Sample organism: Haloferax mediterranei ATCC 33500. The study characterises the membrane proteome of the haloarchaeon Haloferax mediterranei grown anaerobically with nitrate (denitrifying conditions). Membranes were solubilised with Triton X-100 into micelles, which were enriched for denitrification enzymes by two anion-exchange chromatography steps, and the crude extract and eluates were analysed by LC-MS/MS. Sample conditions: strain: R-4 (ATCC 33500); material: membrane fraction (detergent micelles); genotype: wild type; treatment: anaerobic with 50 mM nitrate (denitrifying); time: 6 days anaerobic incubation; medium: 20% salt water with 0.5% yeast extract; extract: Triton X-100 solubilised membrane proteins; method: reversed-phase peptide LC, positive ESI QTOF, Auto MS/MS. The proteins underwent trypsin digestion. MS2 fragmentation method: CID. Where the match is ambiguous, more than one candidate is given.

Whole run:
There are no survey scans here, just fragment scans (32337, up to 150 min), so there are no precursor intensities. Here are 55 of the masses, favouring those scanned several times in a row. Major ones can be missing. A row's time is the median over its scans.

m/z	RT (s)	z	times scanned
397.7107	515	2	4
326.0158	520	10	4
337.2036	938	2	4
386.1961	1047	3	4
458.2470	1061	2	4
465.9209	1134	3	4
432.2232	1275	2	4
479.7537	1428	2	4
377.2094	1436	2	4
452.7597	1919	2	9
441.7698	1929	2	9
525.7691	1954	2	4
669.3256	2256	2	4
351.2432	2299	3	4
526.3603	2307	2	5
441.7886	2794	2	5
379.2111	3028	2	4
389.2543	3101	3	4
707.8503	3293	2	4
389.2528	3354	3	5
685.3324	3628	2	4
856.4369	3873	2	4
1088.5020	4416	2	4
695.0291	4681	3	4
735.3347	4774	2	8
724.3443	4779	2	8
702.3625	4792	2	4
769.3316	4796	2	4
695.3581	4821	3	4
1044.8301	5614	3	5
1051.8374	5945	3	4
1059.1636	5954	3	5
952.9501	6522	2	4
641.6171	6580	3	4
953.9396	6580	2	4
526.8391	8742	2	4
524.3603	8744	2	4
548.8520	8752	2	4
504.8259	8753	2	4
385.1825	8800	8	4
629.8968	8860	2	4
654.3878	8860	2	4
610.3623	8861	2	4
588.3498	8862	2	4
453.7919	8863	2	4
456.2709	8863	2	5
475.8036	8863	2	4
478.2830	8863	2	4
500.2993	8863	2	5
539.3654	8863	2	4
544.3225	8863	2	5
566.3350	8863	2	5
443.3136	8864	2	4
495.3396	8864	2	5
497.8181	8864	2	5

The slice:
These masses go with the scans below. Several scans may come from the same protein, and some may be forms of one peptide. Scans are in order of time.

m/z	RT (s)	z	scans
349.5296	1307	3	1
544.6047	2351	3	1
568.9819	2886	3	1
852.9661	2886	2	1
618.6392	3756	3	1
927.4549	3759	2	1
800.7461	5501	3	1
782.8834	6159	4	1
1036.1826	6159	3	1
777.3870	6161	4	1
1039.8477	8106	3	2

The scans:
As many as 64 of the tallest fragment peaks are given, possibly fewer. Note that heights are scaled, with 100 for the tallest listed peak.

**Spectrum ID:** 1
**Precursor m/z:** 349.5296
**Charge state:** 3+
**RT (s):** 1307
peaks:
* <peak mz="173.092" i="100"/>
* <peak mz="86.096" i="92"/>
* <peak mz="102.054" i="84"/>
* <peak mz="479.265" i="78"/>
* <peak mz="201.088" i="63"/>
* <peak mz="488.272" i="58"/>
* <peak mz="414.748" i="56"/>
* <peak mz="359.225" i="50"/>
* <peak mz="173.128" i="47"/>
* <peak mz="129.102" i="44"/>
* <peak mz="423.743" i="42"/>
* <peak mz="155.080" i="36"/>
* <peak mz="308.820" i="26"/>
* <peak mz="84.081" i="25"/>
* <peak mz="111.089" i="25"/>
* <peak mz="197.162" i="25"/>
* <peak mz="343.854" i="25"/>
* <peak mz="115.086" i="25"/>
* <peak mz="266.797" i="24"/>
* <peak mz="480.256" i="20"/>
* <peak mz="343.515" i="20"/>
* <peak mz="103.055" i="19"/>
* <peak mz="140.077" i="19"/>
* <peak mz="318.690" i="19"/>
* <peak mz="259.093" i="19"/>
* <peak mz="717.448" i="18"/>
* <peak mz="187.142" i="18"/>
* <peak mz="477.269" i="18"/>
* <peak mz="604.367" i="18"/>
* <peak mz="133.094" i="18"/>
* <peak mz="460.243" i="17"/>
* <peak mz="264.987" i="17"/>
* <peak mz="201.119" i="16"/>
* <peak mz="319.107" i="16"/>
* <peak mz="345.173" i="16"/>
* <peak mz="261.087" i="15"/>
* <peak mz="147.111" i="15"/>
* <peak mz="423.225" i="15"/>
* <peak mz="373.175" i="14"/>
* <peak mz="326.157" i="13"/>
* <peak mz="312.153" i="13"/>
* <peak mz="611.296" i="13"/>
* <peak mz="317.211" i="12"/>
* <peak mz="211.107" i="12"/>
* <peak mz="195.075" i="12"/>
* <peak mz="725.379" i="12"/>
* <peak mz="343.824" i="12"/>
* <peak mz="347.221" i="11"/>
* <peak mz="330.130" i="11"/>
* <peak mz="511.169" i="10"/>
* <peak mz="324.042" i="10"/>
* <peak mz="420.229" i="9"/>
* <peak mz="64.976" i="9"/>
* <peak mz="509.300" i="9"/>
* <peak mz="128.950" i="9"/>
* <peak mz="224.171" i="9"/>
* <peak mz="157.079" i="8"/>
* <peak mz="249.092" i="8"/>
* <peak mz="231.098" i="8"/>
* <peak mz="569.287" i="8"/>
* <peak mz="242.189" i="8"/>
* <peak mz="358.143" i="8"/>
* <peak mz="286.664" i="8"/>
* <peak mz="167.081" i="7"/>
Match: AEEIKESLK [0.99]
From: Ferritin-like protein (HFX_0218, I3R149)
Peak assignments:
* 173.09 = a2
* 86.10 = L/I immonium
* 102.05 = E immonium
* 479.27 = y8-H2O^2
* 201.09 = b2
* 488.27 = y8^2
* 414.75 = y7-H2O^2
* 359.23 = y6^2
* 129.10 = y1-H2O
* 423.74 = y7^2
* 84.08 = K-NH3 immonium
* 343.85 = precursor-NH3^3
* 259.09 = EE internal
* 717.45 = y6
* 604.37 = y5
* 345.17 = KES internal
* 147.11 = y1
* 330.13 = b3
* 231.10 = EE-CO internal

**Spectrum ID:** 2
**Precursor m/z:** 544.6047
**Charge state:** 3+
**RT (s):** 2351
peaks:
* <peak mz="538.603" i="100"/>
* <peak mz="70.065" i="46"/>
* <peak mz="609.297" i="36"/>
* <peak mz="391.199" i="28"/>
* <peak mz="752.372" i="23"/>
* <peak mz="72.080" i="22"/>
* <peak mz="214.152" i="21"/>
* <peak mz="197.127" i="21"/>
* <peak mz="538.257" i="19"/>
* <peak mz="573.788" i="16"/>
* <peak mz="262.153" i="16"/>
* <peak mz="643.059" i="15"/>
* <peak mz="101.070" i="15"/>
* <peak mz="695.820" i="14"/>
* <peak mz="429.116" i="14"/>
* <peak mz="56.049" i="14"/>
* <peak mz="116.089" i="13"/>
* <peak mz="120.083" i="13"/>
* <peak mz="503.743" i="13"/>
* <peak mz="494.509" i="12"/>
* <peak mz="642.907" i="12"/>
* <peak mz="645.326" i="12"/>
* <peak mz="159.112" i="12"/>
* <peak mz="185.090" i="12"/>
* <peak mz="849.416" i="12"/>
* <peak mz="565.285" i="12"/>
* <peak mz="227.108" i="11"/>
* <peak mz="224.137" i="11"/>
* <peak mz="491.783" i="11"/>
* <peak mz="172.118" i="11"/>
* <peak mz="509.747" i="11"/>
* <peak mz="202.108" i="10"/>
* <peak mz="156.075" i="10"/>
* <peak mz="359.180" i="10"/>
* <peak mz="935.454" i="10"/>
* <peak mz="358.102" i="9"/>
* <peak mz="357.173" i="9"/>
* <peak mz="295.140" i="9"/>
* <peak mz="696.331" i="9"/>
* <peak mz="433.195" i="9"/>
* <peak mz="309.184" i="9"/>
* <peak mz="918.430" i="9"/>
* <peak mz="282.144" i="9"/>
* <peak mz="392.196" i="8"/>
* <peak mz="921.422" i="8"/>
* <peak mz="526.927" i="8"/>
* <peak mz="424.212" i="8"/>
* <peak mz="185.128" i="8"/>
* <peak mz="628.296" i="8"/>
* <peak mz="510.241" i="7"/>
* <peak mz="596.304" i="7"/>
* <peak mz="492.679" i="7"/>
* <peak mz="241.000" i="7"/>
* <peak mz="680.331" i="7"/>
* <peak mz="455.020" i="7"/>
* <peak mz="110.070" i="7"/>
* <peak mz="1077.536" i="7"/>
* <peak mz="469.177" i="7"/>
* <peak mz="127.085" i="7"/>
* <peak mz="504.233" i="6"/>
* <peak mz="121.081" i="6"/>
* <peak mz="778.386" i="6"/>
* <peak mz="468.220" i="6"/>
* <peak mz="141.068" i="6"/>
Match: QLDEKPPGSAAFESR [0.99]
From: Ferritin-like protein (HFX_0218, I3R149)
Peak assignments:
* 538.60 = precursor-H2O^3
* 70.07 = P immonium
* 609.30 = y5
* 391.20 = y3
* 752.37 = y14^2
* 214.15 = a2
* 538.26 = y4
* 573.79 = y11^2
* 262.15 = y2
* 101.07 = a1
* 695.82 = y13^2
* 120.08 = F immonium
* 503.74 = b10-NH3^2
* 565.29 = y11-NH3^2
* 224.14 = b2-H2O
* 509.75 = y10^2
* 935.45 = b9-NH3
* 357.17 = b3
* 921.42 = y9
* 424.21 = b8-H2O^2
* 596.30 = b5-H2O
* 680.33 = y6
* 1077.54 = b11-NH3
* 468.22 = b9-NH3^2

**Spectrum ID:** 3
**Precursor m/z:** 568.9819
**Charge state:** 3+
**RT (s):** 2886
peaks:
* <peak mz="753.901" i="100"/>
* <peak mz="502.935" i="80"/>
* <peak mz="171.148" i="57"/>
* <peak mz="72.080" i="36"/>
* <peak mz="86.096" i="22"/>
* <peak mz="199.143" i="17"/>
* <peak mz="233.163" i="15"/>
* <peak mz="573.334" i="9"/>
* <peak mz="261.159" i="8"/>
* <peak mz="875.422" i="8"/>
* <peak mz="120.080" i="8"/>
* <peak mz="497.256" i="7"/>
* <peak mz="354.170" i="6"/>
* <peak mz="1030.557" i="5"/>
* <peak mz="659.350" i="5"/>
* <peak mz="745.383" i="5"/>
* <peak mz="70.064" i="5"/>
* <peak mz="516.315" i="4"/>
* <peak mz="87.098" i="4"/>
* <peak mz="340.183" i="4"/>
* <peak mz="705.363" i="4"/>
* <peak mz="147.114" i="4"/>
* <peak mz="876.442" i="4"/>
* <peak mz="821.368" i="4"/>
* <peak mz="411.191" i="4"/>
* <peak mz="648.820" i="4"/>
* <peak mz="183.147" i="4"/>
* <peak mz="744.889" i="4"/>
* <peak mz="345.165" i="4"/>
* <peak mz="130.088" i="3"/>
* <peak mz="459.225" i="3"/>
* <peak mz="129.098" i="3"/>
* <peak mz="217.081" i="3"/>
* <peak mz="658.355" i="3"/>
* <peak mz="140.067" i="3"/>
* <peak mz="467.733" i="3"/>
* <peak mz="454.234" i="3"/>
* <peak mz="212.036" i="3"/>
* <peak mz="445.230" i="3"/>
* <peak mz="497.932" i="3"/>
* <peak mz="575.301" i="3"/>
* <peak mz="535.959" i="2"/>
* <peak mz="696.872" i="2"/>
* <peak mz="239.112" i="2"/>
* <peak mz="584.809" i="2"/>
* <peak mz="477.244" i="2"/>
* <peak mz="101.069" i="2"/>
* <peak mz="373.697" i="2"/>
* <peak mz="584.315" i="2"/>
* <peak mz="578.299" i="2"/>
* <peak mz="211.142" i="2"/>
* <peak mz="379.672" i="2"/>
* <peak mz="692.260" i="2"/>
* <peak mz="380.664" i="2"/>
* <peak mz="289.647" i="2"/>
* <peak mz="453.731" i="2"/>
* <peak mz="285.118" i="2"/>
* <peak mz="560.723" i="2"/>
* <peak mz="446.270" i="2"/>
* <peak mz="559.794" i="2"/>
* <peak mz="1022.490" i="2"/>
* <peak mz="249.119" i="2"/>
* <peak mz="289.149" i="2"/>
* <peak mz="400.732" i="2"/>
Match: VVPIEHTENLGAGGAIK [0.99]
From: Dolichyl-phosphate beta-D-mannosyltransferase (wcaA, I3R6H5)
Peak assignments:
* 753.90 = y15^2
* 502.94 = y15^3
* 171.15 = a2
* 72.08 = V immonium
* 86.10 = L/I immonium
* 199.14 = b2
* 573.33 = y7
* 1030.56 = y11
* 659.35 = b13^2
* 745.38 = y15-NH3^2
* 70.06 = P immonium
* 516.32 = y6
* 87.10 = L/I immonium isotope
* 705.36 = y14^2
* 147.11 = y1
* 648.82 = y13^2
* 744.89 = y15-H2O^2
* 130.09 = y1-NH3
* 575.30 = y12-H2O^2
* 535.96 = y16^3
* 696.87 = y14-NH3^2
* 239.11 = HT internal
* 477.24 = PIEH internal
* 584.32 = y12^2
* 211.14 = PI internal
* 400.73 = y9^2

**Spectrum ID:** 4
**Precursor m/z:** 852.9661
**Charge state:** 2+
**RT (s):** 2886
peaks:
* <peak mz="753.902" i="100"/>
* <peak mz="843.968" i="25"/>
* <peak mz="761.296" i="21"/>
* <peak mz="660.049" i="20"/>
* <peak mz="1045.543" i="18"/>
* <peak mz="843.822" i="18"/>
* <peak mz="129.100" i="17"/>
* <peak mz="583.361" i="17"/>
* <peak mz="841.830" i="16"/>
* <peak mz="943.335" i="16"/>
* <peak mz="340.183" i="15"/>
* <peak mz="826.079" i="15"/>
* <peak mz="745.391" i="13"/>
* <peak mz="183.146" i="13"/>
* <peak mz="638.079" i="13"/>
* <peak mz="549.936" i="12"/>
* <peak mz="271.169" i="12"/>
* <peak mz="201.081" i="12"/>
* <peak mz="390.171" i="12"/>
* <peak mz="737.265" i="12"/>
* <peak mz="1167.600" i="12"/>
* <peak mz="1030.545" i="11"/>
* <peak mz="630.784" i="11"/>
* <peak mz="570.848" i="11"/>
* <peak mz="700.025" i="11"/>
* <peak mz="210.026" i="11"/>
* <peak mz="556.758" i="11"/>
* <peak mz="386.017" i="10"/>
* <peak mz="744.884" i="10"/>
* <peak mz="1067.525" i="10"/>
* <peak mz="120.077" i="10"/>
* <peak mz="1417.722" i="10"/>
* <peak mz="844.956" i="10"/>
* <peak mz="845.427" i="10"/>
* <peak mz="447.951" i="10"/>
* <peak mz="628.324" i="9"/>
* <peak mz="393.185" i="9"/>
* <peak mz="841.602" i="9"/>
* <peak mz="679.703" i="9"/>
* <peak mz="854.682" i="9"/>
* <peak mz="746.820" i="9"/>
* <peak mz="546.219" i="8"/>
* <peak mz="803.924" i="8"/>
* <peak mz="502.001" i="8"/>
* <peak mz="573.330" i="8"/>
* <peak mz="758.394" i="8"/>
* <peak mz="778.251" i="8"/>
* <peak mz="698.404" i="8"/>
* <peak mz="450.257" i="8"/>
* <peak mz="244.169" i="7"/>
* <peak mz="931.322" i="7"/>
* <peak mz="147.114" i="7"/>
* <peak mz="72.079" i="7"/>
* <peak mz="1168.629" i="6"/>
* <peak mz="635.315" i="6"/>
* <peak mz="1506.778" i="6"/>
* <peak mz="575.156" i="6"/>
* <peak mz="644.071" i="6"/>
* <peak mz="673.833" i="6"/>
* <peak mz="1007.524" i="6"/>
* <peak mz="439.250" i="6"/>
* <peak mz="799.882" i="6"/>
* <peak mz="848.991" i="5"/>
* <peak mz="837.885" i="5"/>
The same neutral mass as scan 3, at another charge and at about the same time. Recurring here: that scan's y1, y7, y11 and y15^2.
Match: VVPIEHTENLGAGGAIK [0.90]
From: Dolichyl-phosphate beta-D-mannosyltransferase (wcaA, I3R6H5)
Peak assignments:
* 753.90 = y15^2
* 129.10 = y1-H2O
* 340.18 = PIE internal
* 745.39 = y15-H2O^2 isotope
* 1167.60 = y12
* 1030.55 = y11
* 744.88 = y15-H2O^2
* 573.33 = y7
* 147.11 = y1
* 72.08 = V immonium
* 1506.78 = y15
* 439.25 = VPIE internal

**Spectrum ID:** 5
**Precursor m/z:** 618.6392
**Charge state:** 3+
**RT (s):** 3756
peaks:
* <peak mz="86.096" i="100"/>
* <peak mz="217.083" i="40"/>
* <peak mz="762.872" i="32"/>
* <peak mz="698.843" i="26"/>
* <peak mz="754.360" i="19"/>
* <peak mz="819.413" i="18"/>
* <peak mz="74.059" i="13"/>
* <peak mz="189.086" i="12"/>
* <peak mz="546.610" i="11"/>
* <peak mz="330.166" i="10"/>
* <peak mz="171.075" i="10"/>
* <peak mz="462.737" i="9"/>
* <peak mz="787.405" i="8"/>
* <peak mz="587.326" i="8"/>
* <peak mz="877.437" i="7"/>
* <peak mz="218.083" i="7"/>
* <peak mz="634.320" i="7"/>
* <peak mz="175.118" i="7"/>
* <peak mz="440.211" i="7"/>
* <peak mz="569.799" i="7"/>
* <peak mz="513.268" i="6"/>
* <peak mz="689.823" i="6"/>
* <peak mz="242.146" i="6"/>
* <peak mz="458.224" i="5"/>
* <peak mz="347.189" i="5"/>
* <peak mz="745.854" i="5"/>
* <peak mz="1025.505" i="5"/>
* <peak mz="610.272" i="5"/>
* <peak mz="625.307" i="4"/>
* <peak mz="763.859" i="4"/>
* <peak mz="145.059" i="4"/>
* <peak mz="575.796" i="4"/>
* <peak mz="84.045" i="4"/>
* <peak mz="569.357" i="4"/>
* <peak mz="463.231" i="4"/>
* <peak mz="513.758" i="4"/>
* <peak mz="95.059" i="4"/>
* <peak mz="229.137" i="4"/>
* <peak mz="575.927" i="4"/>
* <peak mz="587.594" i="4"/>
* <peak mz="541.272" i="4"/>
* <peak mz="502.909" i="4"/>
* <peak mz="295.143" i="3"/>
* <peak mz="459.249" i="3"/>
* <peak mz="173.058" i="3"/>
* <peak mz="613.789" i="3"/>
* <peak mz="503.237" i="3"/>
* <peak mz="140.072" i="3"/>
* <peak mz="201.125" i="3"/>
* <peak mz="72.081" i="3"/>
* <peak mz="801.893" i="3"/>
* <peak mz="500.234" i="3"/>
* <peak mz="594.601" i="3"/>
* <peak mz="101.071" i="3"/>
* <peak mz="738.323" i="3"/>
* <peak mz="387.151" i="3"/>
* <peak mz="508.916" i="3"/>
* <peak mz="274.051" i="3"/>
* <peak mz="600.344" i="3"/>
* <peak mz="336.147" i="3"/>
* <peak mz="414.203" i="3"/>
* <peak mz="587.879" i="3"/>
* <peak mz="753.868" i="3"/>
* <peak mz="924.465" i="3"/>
Match: TDIQEELTHAEQLGNR [0.99]
From: Ferritin-like protein (HFX_0218, I3R149)
Peak assignments:
* 86.10 = L/I immonium
* 217.08 = b2
* 762.87 = y13^2
* 698.84 = y12^2
* 754.36 = y13-NH3^2
* 819.41 = y14^2
* 74.06 = a1
* 189.09 = a2
* 546.61 = y14^3
* 330.17 = b3
* 462.74 = y8^2
* 787.41 = y7
* 587.33 = y5
* 634.32 = y11^2
* 175.12 = y1
* 440.21 = b4-H2O
* 569.80 = y10^2
* 513.27 = y9^2
* 458.22 = b4
* 745.85 = b13-H2O^2
* 1025.51 = y9
* 625.31 = y11-H2O^2
* 84.05 = E-H2O immonium
* 500.23 = IQEE internal
* 101.07 = Q immonium
* 387.15 = QEE internal
* 508.92 = y13^3
* 753.87 = y13-H2O^2
* 924.47 = y8

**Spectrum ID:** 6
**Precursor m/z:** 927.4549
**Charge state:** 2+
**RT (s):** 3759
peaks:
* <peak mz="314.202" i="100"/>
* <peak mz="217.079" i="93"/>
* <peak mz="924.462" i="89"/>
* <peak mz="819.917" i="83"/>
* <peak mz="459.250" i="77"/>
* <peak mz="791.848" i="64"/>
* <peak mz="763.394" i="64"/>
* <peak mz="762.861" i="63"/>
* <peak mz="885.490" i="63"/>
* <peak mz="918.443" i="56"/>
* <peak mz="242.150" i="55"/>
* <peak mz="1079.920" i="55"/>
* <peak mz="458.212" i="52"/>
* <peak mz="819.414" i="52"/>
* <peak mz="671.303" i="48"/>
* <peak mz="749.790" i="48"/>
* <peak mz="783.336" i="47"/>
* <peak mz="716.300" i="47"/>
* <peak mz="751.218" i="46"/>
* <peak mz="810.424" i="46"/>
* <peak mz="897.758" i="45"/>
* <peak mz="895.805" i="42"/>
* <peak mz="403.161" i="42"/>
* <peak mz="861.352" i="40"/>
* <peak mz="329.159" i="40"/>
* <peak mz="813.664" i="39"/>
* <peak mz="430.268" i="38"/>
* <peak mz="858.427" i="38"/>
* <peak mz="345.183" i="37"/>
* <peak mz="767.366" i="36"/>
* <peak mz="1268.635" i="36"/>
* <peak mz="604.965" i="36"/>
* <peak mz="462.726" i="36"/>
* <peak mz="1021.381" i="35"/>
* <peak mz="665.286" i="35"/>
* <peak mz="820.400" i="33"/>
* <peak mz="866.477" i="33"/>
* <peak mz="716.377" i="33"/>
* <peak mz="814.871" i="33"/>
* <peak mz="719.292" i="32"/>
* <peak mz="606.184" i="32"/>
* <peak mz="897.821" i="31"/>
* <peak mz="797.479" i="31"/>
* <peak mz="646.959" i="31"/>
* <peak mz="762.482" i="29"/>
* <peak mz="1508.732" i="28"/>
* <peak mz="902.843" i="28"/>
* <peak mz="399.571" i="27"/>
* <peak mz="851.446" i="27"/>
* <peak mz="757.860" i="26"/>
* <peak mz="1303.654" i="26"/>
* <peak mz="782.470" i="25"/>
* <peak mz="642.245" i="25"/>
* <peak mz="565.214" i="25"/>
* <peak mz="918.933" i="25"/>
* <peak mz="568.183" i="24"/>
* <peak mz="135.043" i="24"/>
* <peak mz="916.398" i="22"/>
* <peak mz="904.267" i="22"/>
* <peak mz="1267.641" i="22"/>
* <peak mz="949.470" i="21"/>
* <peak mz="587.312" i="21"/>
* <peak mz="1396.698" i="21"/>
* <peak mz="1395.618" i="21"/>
Same neutral mass as scan 5, at another charge and at about the same time. Recurring here: that scan's b2, y8, y13^2 and y14^2.
Match: TDIQEELTHAEQLGNR [0.99]
From: Ferritin-like protein (HFX_0218, I3R149)
Peak assignments:
* 217.08 = b2
* 924.46 = y8
* 819.92 = y14^2 isotope
* 762.86 = y13^2
* 918.44 = precursor-H2O^2
* 819.41 = y14^2
* 716.30 = b6
* 810.42 = y14-H2O^2
* 329.16 = y3-NH3
* 716.38 = y6
* 1508.73 = b13
* 918.93 = precursor-NH3^2
* 1267.64 = y11
* 1396.70 = y12
* 1395.62 = b12

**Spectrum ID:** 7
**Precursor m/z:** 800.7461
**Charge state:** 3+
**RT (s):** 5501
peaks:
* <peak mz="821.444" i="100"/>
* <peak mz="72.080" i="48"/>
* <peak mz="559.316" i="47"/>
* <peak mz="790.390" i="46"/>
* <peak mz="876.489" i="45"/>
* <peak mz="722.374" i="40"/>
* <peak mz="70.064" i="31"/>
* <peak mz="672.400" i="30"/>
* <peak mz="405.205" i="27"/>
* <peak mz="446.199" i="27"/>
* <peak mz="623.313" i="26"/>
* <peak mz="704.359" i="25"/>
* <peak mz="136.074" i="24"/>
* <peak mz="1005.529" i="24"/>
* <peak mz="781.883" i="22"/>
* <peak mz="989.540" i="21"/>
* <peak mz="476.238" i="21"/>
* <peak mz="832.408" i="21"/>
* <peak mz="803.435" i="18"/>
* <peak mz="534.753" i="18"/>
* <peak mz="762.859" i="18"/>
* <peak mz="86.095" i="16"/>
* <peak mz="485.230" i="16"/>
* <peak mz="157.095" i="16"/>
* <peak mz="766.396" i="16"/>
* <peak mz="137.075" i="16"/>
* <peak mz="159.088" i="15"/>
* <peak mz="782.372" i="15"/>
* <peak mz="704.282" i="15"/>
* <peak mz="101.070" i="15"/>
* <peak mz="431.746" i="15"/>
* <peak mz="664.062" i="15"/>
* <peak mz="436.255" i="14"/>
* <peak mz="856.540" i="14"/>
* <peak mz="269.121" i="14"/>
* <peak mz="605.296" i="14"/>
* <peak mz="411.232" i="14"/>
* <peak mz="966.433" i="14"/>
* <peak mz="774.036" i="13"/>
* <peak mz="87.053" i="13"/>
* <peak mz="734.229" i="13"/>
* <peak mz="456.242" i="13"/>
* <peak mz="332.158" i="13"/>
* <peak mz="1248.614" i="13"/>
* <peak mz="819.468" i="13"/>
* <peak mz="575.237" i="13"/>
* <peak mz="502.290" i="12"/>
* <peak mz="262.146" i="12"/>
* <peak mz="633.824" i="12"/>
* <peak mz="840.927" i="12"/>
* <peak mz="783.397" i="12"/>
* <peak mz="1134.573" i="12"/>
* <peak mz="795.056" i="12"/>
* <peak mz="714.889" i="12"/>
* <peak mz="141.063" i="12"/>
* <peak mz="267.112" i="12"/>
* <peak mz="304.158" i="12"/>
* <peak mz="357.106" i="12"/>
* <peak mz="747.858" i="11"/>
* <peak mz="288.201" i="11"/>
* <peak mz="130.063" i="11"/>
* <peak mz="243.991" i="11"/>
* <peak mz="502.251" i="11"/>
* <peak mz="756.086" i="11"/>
Match: EHSIGVVVPAYNEEGFIGDVIR [0.99]
From: Dolichyl-phosphate beta-D-mannosyltransferase (wcaA, I3R6H5)
Peak assignments:
* 821.44 = b8
* 72.08 = V immonium
* 559.32 = y5
* 790.39 = y14^2
* 876.49 = y8
* 722.37 = b7
* 70.06 = P immonium
* 672.40 = y6
* 446.20 = PAYN internal
* 623.31 = b6
* 704.36 = b7-H2O
* 136.07 = Y immonium
* 1005.53 = y9
* 781.88 = y14-NH3^2
* 989.54 = b10
* 803.44 = b8-H2O
* 762.86 = b14^2
* 86.10 = L/I immonium
* 157.10 = GV internal
* 782.37 = b15-H2O^2
* 704.28 = PAYNEE internal
* 605.30 = b6-H2O
* 411.23 = b8^2
* 332.16 = PAY internal
* 1248.61 = y11
* 819.47 = y7
* 502.29 = y4
* 633.82 = b12^2
* 1134.57 = y10
* 795.06 = precursor-NH3^3
* 267.11 = b2
* 288.20 = y2

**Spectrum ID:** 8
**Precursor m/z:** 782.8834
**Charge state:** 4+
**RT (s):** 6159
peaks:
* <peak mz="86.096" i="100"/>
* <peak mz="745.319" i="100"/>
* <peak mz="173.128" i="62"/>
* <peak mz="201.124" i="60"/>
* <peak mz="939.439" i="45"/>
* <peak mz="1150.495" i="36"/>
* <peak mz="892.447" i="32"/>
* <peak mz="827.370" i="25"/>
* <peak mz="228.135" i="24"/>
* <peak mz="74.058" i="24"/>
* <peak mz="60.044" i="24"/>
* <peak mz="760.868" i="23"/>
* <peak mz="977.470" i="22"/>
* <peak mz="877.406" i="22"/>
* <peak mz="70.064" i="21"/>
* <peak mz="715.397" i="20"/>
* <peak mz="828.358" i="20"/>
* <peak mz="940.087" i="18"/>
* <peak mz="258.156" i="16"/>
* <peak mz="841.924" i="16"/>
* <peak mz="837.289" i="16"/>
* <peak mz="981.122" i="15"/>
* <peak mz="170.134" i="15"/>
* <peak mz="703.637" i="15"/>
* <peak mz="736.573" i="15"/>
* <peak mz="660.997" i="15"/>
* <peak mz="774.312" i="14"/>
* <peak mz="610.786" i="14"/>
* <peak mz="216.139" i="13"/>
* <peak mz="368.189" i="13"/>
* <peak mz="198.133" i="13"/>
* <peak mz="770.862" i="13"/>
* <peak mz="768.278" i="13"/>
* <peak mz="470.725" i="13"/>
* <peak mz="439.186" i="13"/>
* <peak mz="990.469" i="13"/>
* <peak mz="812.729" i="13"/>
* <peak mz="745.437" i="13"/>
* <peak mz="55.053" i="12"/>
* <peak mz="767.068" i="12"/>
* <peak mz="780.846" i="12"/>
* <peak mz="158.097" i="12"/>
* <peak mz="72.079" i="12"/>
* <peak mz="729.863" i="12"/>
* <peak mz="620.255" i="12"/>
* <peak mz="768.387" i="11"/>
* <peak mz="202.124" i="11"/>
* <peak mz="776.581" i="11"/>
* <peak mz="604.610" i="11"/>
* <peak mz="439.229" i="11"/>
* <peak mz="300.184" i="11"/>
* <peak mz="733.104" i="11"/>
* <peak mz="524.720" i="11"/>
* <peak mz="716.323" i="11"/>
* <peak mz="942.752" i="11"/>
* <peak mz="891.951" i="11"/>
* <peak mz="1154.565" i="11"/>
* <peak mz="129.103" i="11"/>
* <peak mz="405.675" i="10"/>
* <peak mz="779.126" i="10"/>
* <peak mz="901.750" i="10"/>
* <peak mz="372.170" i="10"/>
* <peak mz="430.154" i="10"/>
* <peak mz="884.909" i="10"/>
Match: SLINAAEEANDPVTEDLAVTILADEEAHR + a sodium ion in place of a proton (+21.982 Da) (site open) [0.25]; alternatively other [0.75]
From: Ferritin-like protein (HFX_0218, I3R149), if the peptide is right
Peak assignments:
* 86.10 = L/I immonium
* 173.13 = a2
* 201.12 = b2
* 1150.50 = b11
* 827.37 = y7
* 60.04 = a1
* 877.41 = y24^3
* 70.06 = P immonium
* 470.73 = y8^2
* 72.08 = V immonium
* 768.39 = y14-NH3^2
* 891.95 = y16^2
* 1154.57 = y10
* 405.68 = y7-NH3^2
* 430.15 = EAND internal

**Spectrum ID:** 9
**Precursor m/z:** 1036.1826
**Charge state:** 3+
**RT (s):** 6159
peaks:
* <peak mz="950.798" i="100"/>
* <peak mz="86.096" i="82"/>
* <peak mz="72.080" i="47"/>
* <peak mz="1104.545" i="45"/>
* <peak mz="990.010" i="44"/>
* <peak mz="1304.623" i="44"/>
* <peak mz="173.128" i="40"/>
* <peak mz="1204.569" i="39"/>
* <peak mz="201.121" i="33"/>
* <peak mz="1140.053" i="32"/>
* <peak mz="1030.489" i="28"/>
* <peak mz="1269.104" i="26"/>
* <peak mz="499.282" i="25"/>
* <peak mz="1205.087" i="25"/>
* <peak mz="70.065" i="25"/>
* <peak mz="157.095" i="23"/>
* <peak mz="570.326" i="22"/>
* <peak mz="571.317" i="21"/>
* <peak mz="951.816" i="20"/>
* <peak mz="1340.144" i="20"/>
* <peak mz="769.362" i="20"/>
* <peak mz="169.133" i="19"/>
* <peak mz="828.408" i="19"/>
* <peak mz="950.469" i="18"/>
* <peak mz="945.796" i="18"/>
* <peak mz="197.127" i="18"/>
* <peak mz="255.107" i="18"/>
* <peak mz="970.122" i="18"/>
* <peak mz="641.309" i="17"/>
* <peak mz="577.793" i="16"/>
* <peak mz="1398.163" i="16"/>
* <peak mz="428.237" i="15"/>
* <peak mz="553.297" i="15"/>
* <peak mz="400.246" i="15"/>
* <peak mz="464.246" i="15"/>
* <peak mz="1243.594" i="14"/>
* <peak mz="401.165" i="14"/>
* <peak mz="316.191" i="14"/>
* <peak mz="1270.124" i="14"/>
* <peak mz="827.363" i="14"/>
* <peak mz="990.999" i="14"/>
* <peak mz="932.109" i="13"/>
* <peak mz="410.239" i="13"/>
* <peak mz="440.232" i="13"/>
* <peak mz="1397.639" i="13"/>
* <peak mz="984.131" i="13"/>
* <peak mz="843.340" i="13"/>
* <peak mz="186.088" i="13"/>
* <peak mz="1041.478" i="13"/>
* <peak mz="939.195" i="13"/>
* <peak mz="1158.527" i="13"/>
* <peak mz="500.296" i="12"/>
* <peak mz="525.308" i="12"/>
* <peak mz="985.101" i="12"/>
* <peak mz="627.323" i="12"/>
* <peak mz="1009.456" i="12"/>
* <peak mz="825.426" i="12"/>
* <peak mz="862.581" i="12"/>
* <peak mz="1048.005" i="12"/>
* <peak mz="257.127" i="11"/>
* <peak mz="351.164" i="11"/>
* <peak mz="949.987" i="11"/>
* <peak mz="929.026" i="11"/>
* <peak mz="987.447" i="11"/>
Match: SLINAAEEANDPVTEDLAVTILADEEAHR [0.90]
From: Ferritin-like protein (HFX_0218, I3R149)
Peak assignments:
* 86.10 = L/I immonium
* 72.08 = V immonium
* 1104.55 = y20^2
* 990.01 = y18^2
* 1304.62 = y24^2
* 173.13 = a2
* 1204.57 = y22^2
* 201.12 = b2
* 1140.05 = y21^2
* 1030.49 = precursor-NH3^3
* 1269.10 = y23^2
* 499.28 = b5
* 70.07 = P immonium
* 570.33 = b6
* 1340.14 = y25^2
* 169.13 = PV-CO internal
* 828.41 = b8
* 197.13 = PV internal
* 641.31 = y5
* 577.79 = y10^2
* 553.30 = b6-NH3
* 401.17 = AAEE internal
* 827.36 = y7
* 410.24 = b4-H2O
* 186.09 = NA internal
* 627.32 = y11^2
* 257.13 = NAA internal

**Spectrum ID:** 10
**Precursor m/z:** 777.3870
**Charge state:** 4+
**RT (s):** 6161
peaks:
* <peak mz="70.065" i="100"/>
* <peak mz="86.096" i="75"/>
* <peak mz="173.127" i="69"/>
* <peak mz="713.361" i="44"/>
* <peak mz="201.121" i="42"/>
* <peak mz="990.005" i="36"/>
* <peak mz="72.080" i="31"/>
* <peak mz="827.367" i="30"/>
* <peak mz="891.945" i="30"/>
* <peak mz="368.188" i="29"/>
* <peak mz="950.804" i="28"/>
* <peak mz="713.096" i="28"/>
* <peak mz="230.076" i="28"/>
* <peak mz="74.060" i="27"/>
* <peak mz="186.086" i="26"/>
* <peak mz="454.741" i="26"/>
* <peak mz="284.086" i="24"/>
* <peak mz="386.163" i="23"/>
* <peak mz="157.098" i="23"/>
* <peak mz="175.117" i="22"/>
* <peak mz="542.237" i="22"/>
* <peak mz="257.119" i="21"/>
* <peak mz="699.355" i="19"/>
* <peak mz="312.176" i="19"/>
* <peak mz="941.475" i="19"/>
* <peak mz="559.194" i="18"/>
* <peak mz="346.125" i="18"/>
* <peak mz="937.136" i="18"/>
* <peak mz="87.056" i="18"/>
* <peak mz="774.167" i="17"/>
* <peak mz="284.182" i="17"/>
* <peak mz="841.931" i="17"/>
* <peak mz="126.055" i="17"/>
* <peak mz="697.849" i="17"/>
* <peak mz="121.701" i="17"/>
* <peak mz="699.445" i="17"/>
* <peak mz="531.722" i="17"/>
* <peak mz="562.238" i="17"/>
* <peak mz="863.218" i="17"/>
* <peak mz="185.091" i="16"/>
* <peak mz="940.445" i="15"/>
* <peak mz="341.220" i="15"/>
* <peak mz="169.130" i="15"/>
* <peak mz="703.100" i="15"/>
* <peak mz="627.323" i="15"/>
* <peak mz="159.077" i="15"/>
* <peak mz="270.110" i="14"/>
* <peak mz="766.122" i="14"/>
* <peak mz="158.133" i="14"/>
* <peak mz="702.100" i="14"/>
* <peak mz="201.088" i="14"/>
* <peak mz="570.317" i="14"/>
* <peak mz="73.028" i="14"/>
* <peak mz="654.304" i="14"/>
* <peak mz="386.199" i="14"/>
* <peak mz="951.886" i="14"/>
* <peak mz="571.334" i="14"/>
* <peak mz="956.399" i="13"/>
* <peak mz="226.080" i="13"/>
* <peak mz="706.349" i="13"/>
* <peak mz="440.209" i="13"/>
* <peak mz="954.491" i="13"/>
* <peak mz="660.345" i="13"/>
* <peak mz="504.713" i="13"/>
The same neutral mass as scan 9, at another charge and at about the same time. Shared peaks include scan 9's b2, b6, y7, y11^2 and y18^2.
Match: SLINAAEEANDPVTEDLAVTILADEEAHR [0.90]
From: Ferritin-like protein (HFX_0218, I3R149)
Peak assignments:
* 70.07 = P immonium
* 86.10 = L/I immonium
* 173.13 = a2
* 201.12 = b2
* 990.01 = y18^2
* 72.08 = V immonium
* 827.37 = y7
* 891.95 = y16^2
* 74.06 = T immonium
* 386.16 = NAAE internal
* 175.12 = y1
* 699.36 = b7
* 312.18 = y2
* 941.48 = y17^2
* 87.06 = N immonium
* 940.45 = y8
* 627.32 = y11^2
* 570.32 = b6
* 660.35 = y18^3

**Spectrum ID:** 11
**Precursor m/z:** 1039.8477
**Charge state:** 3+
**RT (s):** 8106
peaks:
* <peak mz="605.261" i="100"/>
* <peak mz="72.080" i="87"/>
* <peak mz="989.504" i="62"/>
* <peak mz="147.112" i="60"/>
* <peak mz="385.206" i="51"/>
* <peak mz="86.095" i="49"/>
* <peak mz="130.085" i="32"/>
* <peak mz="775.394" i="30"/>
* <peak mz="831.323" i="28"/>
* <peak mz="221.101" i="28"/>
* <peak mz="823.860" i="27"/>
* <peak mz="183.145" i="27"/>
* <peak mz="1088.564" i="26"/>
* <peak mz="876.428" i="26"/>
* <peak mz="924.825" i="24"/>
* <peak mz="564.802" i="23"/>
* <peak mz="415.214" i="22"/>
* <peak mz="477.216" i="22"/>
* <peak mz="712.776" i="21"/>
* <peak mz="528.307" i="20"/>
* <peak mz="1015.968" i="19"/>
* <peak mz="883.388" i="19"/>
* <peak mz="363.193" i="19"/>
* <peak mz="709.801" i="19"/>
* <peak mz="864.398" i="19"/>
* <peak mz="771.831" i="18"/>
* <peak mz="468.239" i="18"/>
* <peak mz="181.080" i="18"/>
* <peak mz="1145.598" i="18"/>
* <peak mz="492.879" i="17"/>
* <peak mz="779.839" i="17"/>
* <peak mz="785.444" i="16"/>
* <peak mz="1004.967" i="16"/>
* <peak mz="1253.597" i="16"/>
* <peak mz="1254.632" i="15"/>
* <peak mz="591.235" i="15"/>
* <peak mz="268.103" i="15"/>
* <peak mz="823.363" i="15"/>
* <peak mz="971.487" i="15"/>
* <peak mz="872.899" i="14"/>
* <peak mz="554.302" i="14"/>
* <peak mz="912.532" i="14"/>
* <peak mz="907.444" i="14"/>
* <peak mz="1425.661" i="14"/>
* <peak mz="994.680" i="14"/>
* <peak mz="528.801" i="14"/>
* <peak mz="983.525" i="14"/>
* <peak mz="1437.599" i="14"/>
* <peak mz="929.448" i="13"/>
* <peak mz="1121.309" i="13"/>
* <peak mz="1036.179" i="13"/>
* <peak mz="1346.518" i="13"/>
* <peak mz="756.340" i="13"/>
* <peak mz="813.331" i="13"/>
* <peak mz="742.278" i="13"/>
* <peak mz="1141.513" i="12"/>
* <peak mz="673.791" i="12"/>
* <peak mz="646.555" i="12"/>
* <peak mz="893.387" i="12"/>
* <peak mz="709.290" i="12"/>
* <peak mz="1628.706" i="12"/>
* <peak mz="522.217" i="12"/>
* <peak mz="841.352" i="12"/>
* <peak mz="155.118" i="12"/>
Match: [Gln->pyro-Glu]-QHDLQPPEDSTDVLSVIDGVLTAEEDAIK [0.90]
From: Ferritin-like protein (HFX_0218, I3R149)
Peak assignments:
* 605.26 = b5
* 72.08 = V immonium
* 989.50 = y9
* 147.11 = y1
* 385.21 = VIDG internal
* 86.10 = L/I immonium
* 130.09 = y1-NH3
* 775.39 = y7
* 221.10 = a2
* 823.86 = b15^2 isotope
* 1088.56 = y10
* 876.43 = y8
* 564.80 = y11-NH3^2
* 415.21 = DVLS internal
* 477.22 = b4
* 864.40 = b16-NH3^2
* 1145.60 = y11
* 779.84 = b14^2
* 823.36 = b15^2
* 971.49 = y9-H2O
* 872.90 = b16^2
* 929.45 = b17^2
* 1346.52 = b12
* 673.79 = b12^2
* 1628.71 = b15-NH3
* 522.22 = b9^2

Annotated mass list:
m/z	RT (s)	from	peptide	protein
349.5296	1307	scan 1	AEEIKESLK	Ferritin-like protein (I3R149)
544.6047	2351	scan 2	QLDEKPPGSAAFESR	Ferritin-like protein (I3R149)
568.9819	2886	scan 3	VVPIEHTENLGAGGAIK	wcaA
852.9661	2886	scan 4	VVPIEHTENLGAGGAIK	wcaA
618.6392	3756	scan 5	TDIQEELTHAEQLGNR	Ferritin-like protein (I3R149)
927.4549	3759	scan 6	TDIQEELTHAEQLGNR	Ferritin-like protein (I3R149)
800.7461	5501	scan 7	EHSIGVVVPAYNEEGFIGDVIR	wcaA
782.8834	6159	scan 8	SLINAAEEANDPVTEDLAVTILADEEAHR plus a sodium ion in place of a proton (+21.982 Da), site not determined (only a guess)	Ferritin-like protein (I3R149), if the peptide is right
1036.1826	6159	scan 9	SLINAAEEANDPVTEDLAVTILADEEAHR	Ferritin-like protein (I3R149)
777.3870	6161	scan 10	SLINAAEEANDPVTEDLAVTILADEEAHR	Ferritin-like protein (I3R149)
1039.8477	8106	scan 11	[Gln->pyro-Glu]-QHDLQPPEDSTDVLSVIDGVLTAEEDAIK	Ferritin-like protein (I3R149)

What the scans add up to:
- Scans 1, 2, 5, 6, 9, 10 and 11: 5 peptides of Ferritin-like protein (HFX_0218, I3R149). These scans cover residues 35-59, 62-105 and 109-137 of its 150 residues. Scan 8 may belong here too.
- Scans 3, 4 and 7: 2 peptides of Dolichyl-phosphate beta-D-mannosyltransferase (wcaA, I3R6H5). These scans cover residues 4-25 and 92-108 of its 352 residues.